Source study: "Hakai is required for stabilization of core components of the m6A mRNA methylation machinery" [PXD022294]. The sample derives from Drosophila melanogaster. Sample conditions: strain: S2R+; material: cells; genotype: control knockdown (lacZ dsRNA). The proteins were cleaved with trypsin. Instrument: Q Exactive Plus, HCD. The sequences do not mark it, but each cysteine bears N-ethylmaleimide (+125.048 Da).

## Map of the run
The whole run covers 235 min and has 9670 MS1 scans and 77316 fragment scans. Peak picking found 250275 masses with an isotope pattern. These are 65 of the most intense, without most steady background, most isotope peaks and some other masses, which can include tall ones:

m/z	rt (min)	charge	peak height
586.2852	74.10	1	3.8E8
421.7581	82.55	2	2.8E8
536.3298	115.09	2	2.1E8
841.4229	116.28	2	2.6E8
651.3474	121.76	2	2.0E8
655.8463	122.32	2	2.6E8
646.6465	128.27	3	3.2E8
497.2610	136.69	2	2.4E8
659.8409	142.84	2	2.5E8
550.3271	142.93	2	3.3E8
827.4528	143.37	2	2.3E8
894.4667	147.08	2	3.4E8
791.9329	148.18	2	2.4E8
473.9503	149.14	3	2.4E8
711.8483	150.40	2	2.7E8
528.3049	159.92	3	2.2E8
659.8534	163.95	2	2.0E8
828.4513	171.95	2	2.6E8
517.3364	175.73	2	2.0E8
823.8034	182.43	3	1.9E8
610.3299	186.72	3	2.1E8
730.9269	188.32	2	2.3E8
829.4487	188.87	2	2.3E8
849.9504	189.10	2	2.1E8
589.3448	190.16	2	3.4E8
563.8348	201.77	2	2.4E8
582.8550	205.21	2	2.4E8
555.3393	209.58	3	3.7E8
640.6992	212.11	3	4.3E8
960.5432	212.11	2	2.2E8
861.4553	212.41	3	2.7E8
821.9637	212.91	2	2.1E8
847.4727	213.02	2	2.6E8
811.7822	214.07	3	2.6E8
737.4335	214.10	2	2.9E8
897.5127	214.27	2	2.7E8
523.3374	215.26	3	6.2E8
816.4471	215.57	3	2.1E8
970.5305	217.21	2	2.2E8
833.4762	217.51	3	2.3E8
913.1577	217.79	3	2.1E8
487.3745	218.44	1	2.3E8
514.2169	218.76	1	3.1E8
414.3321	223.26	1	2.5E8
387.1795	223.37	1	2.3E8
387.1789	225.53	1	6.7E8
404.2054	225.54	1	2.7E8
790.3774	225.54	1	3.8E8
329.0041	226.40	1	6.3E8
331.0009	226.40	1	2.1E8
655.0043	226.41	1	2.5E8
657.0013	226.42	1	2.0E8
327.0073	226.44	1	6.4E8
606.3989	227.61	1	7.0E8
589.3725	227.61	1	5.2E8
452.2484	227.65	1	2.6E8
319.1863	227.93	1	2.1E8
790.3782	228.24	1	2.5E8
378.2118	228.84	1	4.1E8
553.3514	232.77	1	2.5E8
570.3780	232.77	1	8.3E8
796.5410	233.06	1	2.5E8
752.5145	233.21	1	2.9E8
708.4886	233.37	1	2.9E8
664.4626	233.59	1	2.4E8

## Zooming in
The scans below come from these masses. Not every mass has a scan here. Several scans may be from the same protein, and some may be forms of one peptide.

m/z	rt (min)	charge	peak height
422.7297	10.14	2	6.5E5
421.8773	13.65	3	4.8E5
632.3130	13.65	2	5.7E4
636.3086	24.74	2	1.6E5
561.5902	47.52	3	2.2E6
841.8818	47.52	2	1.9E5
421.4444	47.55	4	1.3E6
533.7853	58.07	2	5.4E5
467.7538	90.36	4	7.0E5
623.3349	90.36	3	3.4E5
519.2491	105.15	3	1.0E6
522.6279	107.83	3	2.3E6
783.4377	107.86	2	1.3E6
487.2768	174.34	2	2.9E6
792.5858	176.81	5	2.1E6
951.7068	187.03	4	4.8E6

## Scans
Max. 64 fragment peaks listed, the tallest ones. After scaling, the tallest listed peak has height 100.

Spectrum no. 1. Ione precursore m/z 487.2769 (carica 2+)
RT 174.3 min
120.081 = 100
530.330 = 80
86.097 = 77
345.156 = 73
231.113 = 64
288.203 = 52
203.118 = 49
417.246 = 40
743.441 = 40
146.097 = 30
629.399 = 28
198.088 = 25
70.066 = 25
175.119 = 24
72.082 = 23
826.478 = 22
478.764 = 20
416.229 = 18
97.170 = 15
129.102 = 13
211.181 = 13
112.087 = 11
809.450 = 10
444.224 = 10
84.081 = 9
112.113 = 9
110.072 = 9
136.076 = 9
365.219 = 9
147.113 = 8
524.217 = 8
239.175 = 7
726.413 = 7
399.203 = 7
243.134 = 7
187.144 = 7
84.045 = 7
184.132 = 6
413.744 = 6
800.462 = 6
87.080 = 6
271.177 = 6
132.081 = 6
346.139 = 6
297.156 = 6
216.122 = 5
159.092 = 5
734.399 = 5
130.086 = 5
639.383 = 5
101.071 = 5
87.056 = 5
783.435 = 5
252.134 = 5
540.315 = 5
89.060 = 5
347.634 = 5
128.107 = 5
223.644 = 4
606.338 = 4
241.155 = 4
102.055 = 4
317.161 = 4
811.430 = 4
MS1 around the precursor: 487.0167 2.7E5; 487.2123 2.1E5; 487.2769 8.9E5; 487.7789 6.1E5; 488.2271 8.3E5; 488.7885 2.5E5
Fragment matches: 72.08: imm. V, 84.05: imm. E-H2O, 86.10: imm. L/I, 87.06: imm. N, 102.06: imm. E, 112.09: imm. R-NH3, 120.08: imm. F, 146.10: a1, 175.12: y1, 203.12: a2, 231.11: b2, 243.13: internal LE, 271.18: y2-NH3, 288.20: y2, 317.16: a3, 345.16: b3, 416.23: a4, 417.25: y3, 444.22: b4, 478.76: parent-NH3²⁺, 530.33: y4, 629.40: y5, 726.41: y6-NH3, 743.44: y6, 783.44: y7-NH3, 800.46: y7
Plausible peptides: {"[Delta:H(2)C(2)]-FGNVLELR": "80%", "something else": "20%"}
Source protein: Rasputin (rin, Q9NH72), if the peptide is right

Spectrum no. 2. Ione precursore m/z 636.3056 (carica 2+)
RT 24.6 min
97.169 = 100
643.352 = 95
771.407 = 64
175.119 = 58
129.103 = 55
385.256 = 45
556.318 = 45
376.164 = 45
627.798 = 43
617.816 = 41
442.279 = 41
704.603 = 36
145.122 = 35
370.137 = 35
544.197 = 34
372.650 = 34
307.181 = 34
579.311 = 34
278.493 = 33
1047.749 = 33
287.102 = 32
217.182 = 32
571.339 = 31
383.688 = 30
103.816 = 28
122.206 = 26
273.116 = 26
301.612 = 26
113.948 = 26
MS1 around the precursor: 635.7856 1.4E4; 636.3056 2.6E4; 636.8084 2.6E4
Fragment matches: 175.12: y1, 273.12: b4, 370.14: b5-NH3, 385.26: y3, 442.28: y4, 556.32: y5, 627.80: parent-NH3²⁺, 643.35: y6, 771.41: y7
Plausible peptides: {"TGGGNNQSNGPLR": "99%"}
Source protein: Rasputin (rin, Q9NH72)

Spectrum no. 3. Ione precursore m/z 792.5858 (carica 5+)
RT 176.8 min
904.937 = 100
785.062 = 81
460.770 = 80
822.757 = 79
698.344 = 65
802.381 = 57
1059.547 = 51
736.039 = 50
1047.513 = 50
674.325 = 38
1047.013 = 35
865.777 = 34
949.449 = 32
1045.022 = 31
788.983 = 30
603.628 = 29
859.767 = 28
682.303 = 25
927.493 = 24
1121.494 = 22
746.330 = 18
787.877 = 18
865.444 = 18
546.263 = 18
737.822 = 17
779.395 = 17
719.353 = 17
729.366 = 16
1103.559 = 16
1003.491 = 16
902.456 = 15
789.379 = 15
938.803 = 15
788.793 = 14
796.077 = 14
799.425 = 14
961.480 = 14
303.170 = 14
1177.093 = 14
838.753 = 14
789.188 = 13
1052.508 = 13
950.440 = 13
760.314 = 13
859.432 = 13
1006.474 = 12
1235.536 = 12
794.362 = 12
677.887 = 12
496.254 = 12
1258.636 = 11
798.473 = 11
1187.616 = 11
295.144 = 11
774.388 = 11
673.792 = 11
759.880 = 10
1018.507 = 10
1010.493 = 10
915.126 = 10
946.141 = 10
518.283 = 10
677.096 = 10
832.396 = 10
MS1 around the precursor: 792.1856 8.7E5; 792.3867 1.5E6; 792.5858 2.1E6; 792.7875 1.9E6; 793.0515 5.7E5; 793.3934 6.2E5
Fragment matches: 460.77: y7²⁺, 518.28: y8²⁺, 546.26: b5, 603.63: y15³⁺, 673.79: b12-NH3²⁺, 674.33: b6, 682.30: b12²⁺, 698.34: y18³⁺, 719.35: y12²⁺, 736.04: y19³⁺, 737.82: b13-NH3²⁺, 746.33: b13²⁺, 774.39: a7, 785.06: y20³⁺, 787.88: y13²⁺, 794.36: b14-NH3²⁺, 802.38: b7, 822.76: y21³⁺, 865.44: y22³⁺, 865.78: y22³⁺+i, 904.94: y15²⁺, 946.14: y24³⁺, 949.45: b8, 1003.49: y26³⁺, 1006.47: b9, 1018.51: y17²⁺, 1047.01: y18²⁺, 1047.51: y18²⁺+i, 1052.51: y27³⁺, 1103.56: y19²⁺, 1121.49: b10, 1177.09: y20²⁺, 1235.54: b11
Plausible peptides: {"RSSNTQQFGDNQQLFLGNIPHHASEDDLREIFSR picked at isotope +2": "95%"}
Source protein: Rasputin (rin, Q9NH72)

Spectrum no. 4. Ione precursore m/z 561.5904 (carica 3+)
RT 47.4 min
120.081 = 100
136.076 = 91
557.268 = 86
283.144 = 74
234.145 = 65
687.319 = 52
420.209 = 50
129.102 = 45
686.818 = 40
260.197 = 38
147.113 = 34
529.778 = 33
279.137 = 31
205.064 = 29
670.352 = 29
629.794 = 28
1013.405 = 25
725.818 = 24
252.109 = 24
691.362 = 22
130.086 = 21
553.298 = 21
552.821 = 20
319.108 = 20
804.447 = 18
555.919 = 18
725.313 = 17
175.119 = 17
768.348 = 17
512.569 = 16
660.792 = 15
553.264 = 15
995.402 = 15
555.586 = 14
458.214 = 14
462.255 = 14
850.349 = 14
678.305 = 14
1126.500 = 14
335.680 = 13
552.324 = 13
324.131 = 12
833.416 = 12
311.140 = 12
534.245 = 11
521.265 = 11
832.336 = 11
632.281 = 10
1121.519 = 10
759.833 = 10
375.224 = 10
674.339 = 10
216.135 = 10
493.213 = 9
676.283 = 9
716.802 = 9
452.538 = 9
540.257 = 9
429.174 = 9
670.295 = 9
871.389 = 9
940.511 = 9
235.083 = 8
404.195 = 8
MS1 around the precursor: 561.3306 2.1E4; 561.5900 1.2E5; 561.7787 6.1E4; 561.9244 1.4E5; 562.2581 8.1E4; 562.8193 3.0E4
Fragment matches: 120.08: imm. F, 129.10: y1-H2O, 130.09: y1-NH3, 136.08: imm. Y, 147.11: y1, 216.14: y2-H2O, 234.15: y2, 252.11: internal NH, 279.14: y5²⁺, 283.14: a2, 311.14: b2, 324.13: internal HGE, 335.68: y6²⁺, 420.21: y4, 458.21: y12³⁺, 512.57: y13³⁺, 555.59: parent-H2O³⁺, 555.92: parent-NH3³⁺, 557.27: y5, 629.79: y11²⁺, 632.28: b10²⁺, 660.79: b11²⁺, 670.35: y6, 676.28: b5, 678.31: y12-NH3²⁺, 686.82: y12²⁺, 687.32: y12²⁺+i, 716.80: b12-NH3²⁺, 725.31: b12²⁺, 725.82: b12²⁺+i, 768.35: y13²⁺, 832.34: b7-H2O, 833.42: y7, 850.35: b7, 995.40: b8-H2O, 1013.41: b8, 1121.52: y10, 1126.50: b9
Plausible peptides: {"FYNHNSSYIHGESK": "99%"}
Source protein: Rasputin (rin, Q9NH72)

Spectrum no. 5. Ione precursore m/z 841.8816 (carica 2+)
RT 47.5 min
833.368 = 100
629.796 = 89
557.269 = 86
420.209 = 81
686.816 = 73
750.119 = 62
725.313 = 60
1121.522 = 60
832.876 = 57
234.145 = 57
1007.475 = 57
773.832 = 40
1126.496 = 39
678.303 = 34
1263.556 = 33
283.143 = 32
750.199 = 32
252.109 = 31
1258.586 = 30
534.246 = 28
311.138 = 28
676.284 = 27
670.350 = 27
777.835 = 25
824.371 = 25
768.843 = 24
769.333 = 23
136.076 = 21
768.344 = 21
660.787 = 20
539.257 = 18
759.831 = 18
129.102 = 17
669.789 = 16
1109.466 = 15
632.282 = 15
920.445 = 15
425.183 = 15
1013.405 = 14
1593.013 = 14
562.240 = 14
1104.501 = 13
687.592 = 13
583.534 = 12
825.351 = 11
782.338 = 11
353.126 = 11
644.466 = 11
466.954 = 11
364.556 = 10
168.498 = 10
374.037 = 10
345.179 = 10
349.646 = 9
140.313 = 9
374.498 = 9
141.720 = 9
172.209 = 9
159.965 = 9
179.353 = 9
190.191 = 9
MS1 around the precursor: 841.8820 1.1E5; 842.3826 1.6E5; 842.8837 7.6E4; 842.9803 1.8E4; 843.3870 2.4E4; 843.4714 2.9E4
The same neutral mass as scan 4, at another charge and at about the same time. Recurring here: that scan's y2, y4, y5, y6, y10, y11²⁺, y12²⁺ and y13²⁺.
Fragment matches: 129.10: y1-H2O, 136.08: imm. Y, 234.15: y2, 252.11: internal NH, 283.14: a2, 311.14: b2, 345.18: y3-H2O, 420.21: y4, 425.18: b3, 534.25: a4, 539.26: y5-H2O, 557.27: y5, 562.24: b4, 629.80: y11²⁺, 632.28: b10²⁺, 660.79: b11²⁺, 670.35: y6, 676.28: b5, 678.30: y12-NH3²⁺, 686.82: y12²⁺, 725.31: b12²⁺, 759.83: b13-H2O²⁺, 768.34: y13²⁺, 768.84: y13²⁺+i, 832.88: parent-H2O²⁺, 833.37: parent-NH3²⁺, 920.45: y8, 1007.48: y9, 1013.41: b8, 1104.50: y10-NH3, 1109.47: b9-NH3, 1121.52: y10, 1126.50: b9, 1258.59: y11, 1263.56: b10
Plausible peptides: {"FYNHNSSYIHGESK": "99%"}
Source protein: Rasputin (rin, Q9NH72)

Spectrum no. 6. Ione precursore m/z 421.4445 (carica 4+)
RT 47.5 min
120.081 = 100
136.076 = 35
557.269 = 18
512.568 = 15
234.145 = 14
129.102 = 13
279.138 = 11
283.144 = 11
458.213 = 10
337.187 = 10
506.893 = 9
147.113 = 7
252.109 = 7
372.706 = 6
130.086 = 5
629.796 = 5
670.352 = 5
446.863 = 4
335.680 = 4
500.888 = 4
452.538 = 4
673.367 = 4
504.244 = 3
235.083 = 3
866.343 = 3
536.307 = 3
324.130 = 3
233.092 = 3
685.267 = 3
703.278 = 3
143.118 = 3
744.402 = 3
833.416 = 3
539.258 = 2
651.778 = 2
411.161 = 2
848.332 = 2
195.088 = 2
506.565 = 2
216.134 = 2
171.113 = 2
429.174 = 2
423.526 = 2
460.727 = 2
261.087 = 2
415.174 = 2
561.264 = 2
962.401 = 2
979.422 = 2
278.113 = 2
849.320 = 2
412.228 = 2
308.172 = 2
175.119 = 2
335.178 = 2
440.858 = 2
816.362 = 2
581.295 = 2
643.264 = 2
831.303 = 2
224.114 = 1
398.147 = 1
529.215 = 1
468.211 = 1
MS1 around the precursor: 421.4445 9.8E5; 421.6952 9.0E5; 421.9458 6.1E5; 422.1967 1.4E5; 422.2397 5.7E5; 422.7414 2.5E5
The same neutral mass as scan 5, at another charge and at about the same time. Recurring here: that scan's y2, y5, y6 and y11²⁺.
Fragment matches: 120.08: imm. F, 129.10: y1-H2O, 130.09: y1-NH3, 136.08: imm. Y, 147.11: y1, 195.09: internal HG, 216.13: y2-H2O, 224.11: internal NH-CO, 234.15: y2, 252.11: internal NH, 278.11: internal YN, 279.14: y5²⁺, 283.14: a2, 324.13: internal HGE, 335.68: y6²⁺, 411.16: internal HGES, 415.17: internal YNH, 458.21: y12³⁺, 460.73: y8²⁺, 504.24: y9²⁺, 512.57: y13³⁺, 529.22: internal YNHN, 539.26: y5-H2O, 557.27: y5, 561.26: y10²⁺, 629.80: y11²⁺, 670.35: y6, 833.42: y7
Plausible peptides: {"FYNHNSSYIHGESK": "99%"}
Source protein: Rasputin (rin, Q9NH72)
Likely co-fragmented peptide: VAHFLEK [z=2] - 171.11: b2, 308.17: b3, 536.31: y4, 673.37: y5, 744.40: y6

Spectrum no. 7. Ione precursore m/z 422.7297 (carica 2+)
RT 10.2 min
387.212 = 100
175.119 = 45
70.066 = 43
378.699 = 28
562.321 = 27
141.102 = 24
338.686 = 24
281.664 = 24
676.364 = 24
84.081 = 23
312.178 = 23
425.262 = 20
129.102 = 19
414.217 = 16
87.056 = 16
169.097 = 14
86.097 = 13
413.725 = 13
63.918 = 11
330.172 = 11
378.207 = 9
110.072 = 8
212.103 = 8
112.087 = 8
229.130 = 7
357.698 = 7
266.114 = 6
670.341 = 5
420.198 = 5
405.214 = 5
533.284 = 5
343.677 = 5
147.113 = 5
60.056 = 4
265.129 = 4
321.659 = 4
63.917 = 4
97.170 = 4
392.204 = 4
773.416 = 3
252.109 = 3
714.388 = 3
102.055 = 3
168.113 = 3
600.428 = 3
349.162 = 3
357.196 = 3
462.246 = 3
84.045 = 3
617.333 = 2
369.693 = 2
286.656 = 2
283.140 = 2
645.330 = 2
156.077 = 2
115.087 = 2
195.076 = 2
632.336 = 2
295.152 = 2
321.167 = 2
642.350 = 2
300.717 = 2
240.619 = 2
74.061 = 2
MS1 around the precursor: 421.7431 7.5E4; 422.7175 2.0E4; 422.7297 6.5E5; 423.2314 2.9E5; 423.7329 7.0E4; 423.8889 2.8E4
Fragment matches: 70.07: imm. P, 86.10: imm. L/I, 87.06: imm. N, 110.07: imm. H, 112.09: imm. R-NH3, 141.10: a2, 169.10: b2, 175.12: y1, 212.10: internal PN, 252.11: internal NH, 265.13: b3-H2O, 266.11: b3-NH3, 281.66: y4²⁺, 283.14: b3, 295.15: y2-NH3, 312.18: y2, 330.17: y5-NH3²⁺, 338.69: y5²⁺, 349.16: internal PNH, 378.70: y6-NH3²⁺, 387.21: y6²⁺, 392.20: a4, 413.73: parent-H2O²⁺, 414.22: parent-NH3²⁺, 420.20: b4, 425.26: y3, 462.25: internal PNHL, 533.28: b5, 562.32: y4, 642.35: a6, 670.34: b6, 676.36: y5, 773.42: y6
Plausible peptides: {"APNHLHR": "99%"}
Source protein: Rasputin (rin, Q9NH72)

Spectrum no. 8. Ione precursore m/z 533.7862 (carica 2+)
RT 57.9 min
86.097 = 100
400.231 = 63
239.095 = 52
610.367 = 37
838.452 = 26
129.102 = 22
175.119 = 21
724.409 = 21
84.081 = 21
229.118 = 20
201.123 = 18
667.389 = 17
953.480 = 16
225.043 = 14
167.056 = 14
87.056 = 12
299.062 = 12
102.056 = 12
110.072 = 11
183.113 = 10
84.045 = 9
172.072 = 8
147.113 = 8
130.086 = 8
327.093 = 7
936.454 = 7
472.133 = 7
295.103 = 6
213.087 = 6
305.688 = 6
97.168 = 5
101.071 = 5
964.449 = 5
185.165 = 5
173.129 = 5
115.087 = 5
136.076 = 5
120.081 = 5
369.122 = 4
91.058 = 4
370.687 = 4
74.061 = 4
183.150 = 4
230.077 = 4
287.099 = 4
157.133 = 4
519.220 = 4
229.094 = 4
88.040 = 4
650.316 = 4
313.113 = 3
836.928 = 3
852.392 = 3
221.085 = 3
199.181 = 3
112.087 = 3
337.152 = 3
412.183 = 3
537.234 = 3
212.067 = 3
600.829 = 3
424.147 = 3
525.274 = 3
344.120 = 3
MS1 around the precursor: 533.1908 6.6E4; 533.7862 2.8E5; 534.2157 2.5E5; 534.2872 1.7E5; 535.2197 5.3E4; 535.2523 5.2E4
Fragment matches: 84.05: imm. Q-NH3, 86.10: imm. L/I, 87.06: imm. N, 88.04: imm. D, 101.07: imm. Q, 112.09: imm. R-NH3, 172.07: internal NG, 175.12: y1, 201.12: a2, 229.09: internal NGG, 229.12: b2, 230.08: internal DN, 287.10: internal DNG, 305.69: y5²⁺, 344.12: internal DNGG, 400.23: y3, 525.27: parent-NH3²⁺, 537.23: b6-NH3, 610.37: y5, 650.32: b7-NH3, 667.39: y6, 724.41: y7, 838.45: y8, 936.45: y9-NH3, 953.48: y9
Plausible peptides: {"LDNGGPLPQR": "99%"}
Source protein: Rasputin (rin, Q9NH72)

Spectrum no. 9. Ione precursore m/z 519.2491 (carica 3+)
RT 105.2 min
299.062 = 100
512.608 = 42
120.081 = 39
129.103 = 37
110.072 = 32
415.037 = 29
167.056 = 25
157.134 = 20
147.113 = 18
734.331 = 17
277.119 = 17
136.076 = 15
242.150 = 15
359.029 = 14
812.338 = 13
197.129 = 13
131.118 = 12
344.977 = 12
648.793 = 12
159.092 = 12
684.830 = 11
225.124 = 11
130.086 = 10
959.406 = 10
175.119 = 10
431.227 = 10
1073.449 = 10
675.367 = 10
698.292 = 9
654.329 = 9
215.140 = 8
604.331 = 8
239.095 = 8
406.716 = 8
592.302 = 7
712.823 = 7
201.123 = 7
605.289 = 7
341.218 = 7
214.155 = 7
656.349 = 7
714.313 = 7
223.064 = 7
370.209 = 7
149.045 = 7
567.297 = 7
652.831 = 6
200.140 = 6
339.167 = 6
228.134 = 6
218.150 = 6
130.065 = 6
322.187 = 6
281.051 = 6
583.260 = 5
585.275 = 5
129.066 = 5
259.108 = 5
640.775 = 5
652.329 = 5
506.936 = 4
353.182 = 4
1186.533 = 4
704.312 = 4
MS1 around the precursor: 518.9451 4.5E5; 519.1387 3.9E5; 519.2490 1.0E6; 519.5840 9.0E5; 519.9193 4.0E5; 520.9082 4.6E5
Fragment matches: 110.07: imm. H, 120.08: imm. F, 129.10: y1-H2O, 130.09: y1-NH3, 147.11: y1, 200.14: y2-H2O, 201.12: y2-NH3, 214.16: a2, 218.15: y2, 225.12: b2-NH3, 242.15: b2, 353.18: b3-NH3, 370.21: b3, 648.79: y10-H2O²⁺, 698.29: y5, 712.82: y11-H2O²⁺, 812.34: y6, 959.41: y7, 1073.45: y8, 1186.53: y9
Plausible peptides: {"IQQLNFNDCHAK": "99%"}
Source protein: Rasputin (rin, Q9NH72)

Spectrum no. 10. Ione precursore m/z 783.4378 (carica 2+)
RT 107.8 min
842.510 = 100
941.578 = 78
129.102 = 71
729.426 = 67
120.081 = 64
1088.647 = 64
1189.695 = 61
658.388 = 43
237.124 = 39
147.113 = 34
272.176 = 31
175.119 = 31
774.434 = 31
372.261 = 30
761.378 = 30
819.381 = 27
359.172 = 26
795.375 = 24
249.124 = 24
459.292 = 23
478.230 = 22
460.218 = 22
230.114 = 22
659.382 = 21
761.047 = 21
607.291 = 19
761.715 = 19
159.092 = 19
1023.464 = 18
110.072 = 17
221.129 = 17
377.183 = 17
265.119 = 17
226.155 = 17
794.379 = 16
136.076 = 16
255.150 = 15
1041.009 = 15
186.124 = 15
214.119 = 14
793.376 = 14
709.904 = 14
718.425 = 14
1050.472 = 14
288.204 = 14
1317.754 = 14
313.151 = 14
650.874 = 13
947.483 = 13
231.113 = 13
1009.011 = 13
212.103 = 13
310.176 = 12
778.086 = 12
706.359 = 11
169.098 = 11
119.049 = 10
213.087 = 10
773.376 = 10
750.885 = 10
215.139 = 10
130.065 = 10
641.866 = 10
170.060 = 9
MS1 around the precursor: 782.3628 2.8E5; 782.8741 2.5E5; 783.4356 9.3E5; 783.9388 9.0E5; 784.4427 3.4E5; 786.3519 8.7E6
Fragment matches: 120.08: imm. F, 129.10: y1-H2O, 147.11: y1, 212.10: internal TQ-H2O, 221.13: a2, 226.16: internal PK, 230.11: internal TQ, 231.11: b2-H2O, 249.12: b2, 313.15: internal QSP, 359.17: b3-H2O, 372.26: y3, 377.18: b3, 459.29: y4, 460.22: b4-H2O, 478.23: b4, 607.29: b5-H2O, 658.39: y6, 659.38: y12²⁺, 706.36: b6-H2O, 709.90: y13²⁺, 729.43: y7, 774.43: parent-H2O²⁺, 842.51: y8, 941.58: y9, 1088.65: y10, 1189.70: y11, 1317.75: y12
Plausible peptides: {"FTQTFVLAAQSPKK": "99%"}
Source protein: Rasputin (rin, Q9NH72)

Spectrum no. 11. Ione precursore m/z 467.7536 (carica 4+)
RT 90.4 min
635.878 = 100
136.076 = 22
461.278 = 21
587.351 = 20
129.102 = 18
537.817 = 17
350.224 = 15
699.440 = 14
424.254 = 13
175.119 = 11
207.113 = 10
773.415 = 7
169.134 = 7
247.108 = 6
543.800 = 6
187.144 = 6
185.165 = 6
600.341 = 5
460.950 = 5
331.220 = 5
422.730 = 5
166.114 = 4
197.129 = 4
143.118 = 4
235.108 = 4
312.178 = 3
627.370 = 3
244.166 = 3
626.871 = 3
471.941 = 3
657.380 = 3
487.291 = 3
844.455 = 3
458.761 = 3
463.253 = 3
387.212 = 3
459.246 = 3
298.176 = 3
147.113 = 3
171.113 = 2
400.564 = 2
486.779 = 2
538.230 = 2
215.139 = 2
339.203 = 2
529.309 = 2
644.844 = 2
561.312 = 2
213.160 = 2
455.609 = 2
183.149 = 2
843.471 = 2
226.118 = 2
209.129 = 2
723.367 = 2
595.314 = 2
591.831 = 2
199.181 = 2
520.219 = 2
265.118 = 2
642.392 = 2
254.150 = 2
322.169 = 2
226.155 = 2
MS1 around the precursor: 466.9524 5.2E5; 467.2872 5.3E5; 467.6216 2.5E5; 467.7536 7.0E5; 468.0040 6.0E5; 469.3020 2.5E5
Relative to scan 7, the neutral mass is about 1023.54 Da heavier. The peaks in common include that scan's y1, y2, y6 and y6²⁺.
Fragment matches: 136.08: imm. Y, 175.12: y1, 312.18: y2, 387.21: y6²⁺, 400.56: y10³⁺, 422.73: y7²⁺, 463.25: parent-H2O⁴⁺, 471.94: y12³⁺, 486.78: y8²⁺, 538.23: b4-H2O, 543.80: y9²⁺, 591.83: y10-NH3²⁺, 600.34: y10²⁺, 644.84: b11-H2O²⁺, 773.42: y6, 844.46: y7
Plausible peptides: {"QYYTLLNKAPNHLHR": "99%"}
Source protein: Rasputin (rin, Q9NH72)

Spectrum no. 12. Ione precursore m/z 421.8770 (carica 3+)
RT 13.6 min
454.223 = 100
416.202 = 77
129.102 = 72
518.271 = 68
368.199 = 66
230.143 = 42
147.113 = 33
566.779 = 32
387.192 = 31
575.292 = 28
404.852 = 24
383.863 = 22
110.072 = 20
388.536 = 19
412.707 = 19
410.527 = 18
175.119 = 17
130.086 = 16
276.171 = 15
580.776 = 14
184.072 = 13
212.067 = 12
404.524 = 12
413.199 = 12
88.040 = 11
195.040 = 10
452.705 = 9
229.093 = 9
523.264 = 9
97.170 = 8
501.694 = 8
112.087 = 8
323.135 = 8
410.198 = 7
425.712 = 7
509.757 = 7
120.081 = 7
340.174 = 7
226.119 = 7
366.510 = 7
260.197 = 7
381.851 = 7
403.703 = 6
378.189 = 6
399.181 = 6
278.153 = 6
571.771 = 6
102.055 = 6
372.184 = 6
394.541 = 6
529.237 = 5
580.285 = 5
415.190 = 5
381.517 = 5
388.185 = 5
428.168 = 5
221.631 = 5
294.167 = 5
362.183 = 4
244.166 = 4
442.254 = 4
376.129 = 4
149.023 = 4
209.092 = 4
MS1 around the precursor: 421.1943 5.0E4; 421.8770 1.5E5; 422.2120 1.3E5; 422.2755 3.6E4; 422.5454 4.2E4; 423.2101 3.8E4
Fragment matches: 88.04: imm. D, 102.06: imm. E, 112.09: imm. R-NH3, 120.08: imm. F, 175.12: y1, 212.07: b2-NH3, 221.63: y3-NH3²⁺, 229.09: b2, 230.14: y3²⁺, 368.20: y5²⁺, 383.86: y9³⁺, 415.19: internal NKGD, 416.20: parent-NH3³⁺, 425.71: y6²⁺, 442.25: y3-NH3, 454.22: y7²⁺, 509.76: y8-NH3²⁺, 518.27: y8²⁺, 529.24: b5, 566.78: y9-NH3²⁺, 575.29: y9²⁺
Plausible peptides: {"NNKGDFEQRR": "99%"}
Source protein: Rasputin (rin, Q9NH72)

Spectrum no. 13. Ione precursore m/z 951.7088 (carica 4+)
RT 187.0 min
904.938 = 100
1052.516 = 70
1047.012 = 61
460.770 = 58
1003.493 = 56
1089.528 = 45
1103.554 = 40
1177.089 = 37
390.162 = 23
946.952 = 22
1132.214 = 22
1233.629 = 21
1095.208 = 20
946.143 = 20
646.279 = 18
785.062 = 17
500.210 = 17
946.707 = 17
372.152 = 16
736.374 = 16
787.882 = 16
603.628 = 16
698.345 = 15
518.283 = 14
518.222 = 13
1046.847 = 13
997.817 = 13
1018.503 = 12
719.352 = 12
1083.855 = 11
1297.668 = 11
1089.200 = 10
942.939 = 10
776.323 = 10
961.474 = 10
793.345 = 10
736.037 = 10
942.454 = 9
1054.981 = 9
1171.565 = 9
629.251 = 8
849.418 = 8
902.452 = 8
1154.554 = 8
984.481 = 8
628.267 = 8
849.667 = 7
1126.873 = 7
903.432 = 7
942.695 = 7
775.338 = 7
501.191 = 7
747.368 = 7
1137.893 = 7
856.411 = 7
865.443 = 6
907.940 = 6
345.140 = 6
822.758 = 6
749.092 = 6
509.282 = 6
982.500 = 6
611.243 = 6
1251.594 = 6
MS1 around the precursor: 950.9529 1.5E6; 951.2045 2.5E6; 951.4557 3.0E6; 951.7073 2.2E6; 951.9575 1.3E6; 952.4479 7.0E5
Fragment matches: 372.15: b4-H2O, 390.16: b4, 460.77: y7²⁺, 500.21: b5-H2O, 501.19: b5-NH3, 509.28: y8-H2O²⁺, 518.22: b5, 518.28: y8²⁺, 603.63: y15³⁺, 628.27: b6-H2O, 629.25: b6-NH3, 646.28: b6, 698.35: y18³⁺, 719.35: y12²⁺, 736.04: y19³⁺, 736.37: y19³⁺+i, 775.34: b7-H2O, 776.32: b7-NH3, 785.06: y20³⁺, 787.88: y13²⁺, 793.35: b7, 822.76: y21³⁺, 856.41: y14²⁺, 865.44: y22³⁺, 904.94: y15²⁺, 946.14: y24³⁺, 946.71: parent-NH3⁴⁺, 946.95: parent-NH3⁴⁺+i, 961.47: y16²⁺, 984.48: y25³⁺, 1003.49: y26³⁺, 1018.50: y17²⁺, 1047.01: y18²⁺, 1052.52: y27³⁺, 1095.21: y28³⁺, 1103.55: y19²⁺, 1137.89: y29³⁺, 1171.57: y30³⁺, 1177.09: y20²⁺, 1233.63: y21²⁺, 1297.67: y22²⁺
Plausible peptides: {"SSNTQQFGDNQQLFLGNIPHHASEDDLREIFSR picked at isotope +3": "98%"}
Source protein: Rasputin (rin, Q9NH72)

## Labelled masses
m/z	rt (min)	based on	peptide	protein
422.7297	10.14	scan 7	APNHLHR	rin
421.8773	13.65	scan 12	NNKGDFEQRR	rin
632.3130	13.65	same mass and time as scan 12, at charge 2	NNKGDFEQRR	rin
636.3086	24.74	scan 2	TGGGNNQSNGPLR	rin
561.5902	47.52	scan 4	FYNHNSSYIHGESK	rin
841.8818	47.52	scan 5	FYNHNSSYIHGESK	rin
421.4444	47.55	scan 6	FYNHNSSYIHGESK	rin
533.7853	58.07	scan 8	LDNGGPLPQR	rin
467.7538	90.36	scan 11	QYYTLLNKAPNHLHR	rin
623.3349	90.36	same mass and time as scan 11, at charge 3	QYYTLLNKAPNHLHR	rin
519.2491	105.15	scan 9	IQQLNFNDCHAK	rin
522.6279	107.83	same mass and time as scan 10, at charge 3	FTQTFVLAAQSPKK	rin
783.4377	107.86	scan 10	FTQTFVLAAQSPKK	rin
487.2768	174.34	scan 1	[Delta:H(2)C(2)]-FGNVLELR (uncertain)	rin, if the peptide is right
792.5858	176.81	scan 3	RSSNTQQFGDNQQLFLGNIPHHASEDDLREIFSR picked at isotope +2	rin
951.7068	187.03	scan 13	SSNTQQFGDNQQLFLGNIPHHASEDDLREIFSR picked at isotope +3	rin

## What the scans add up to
- Scans 2, 3, 4, 5, 6, 7, 8, 9, 10, 11, 12 and 13: 10 peptides of Rasputin (rin, Q9NH72). These scans cover residues 23-51, 63-74, 106-119, 458-467, 473-515 and 663-675 of its 690 residues. Scan 1 may belong here too.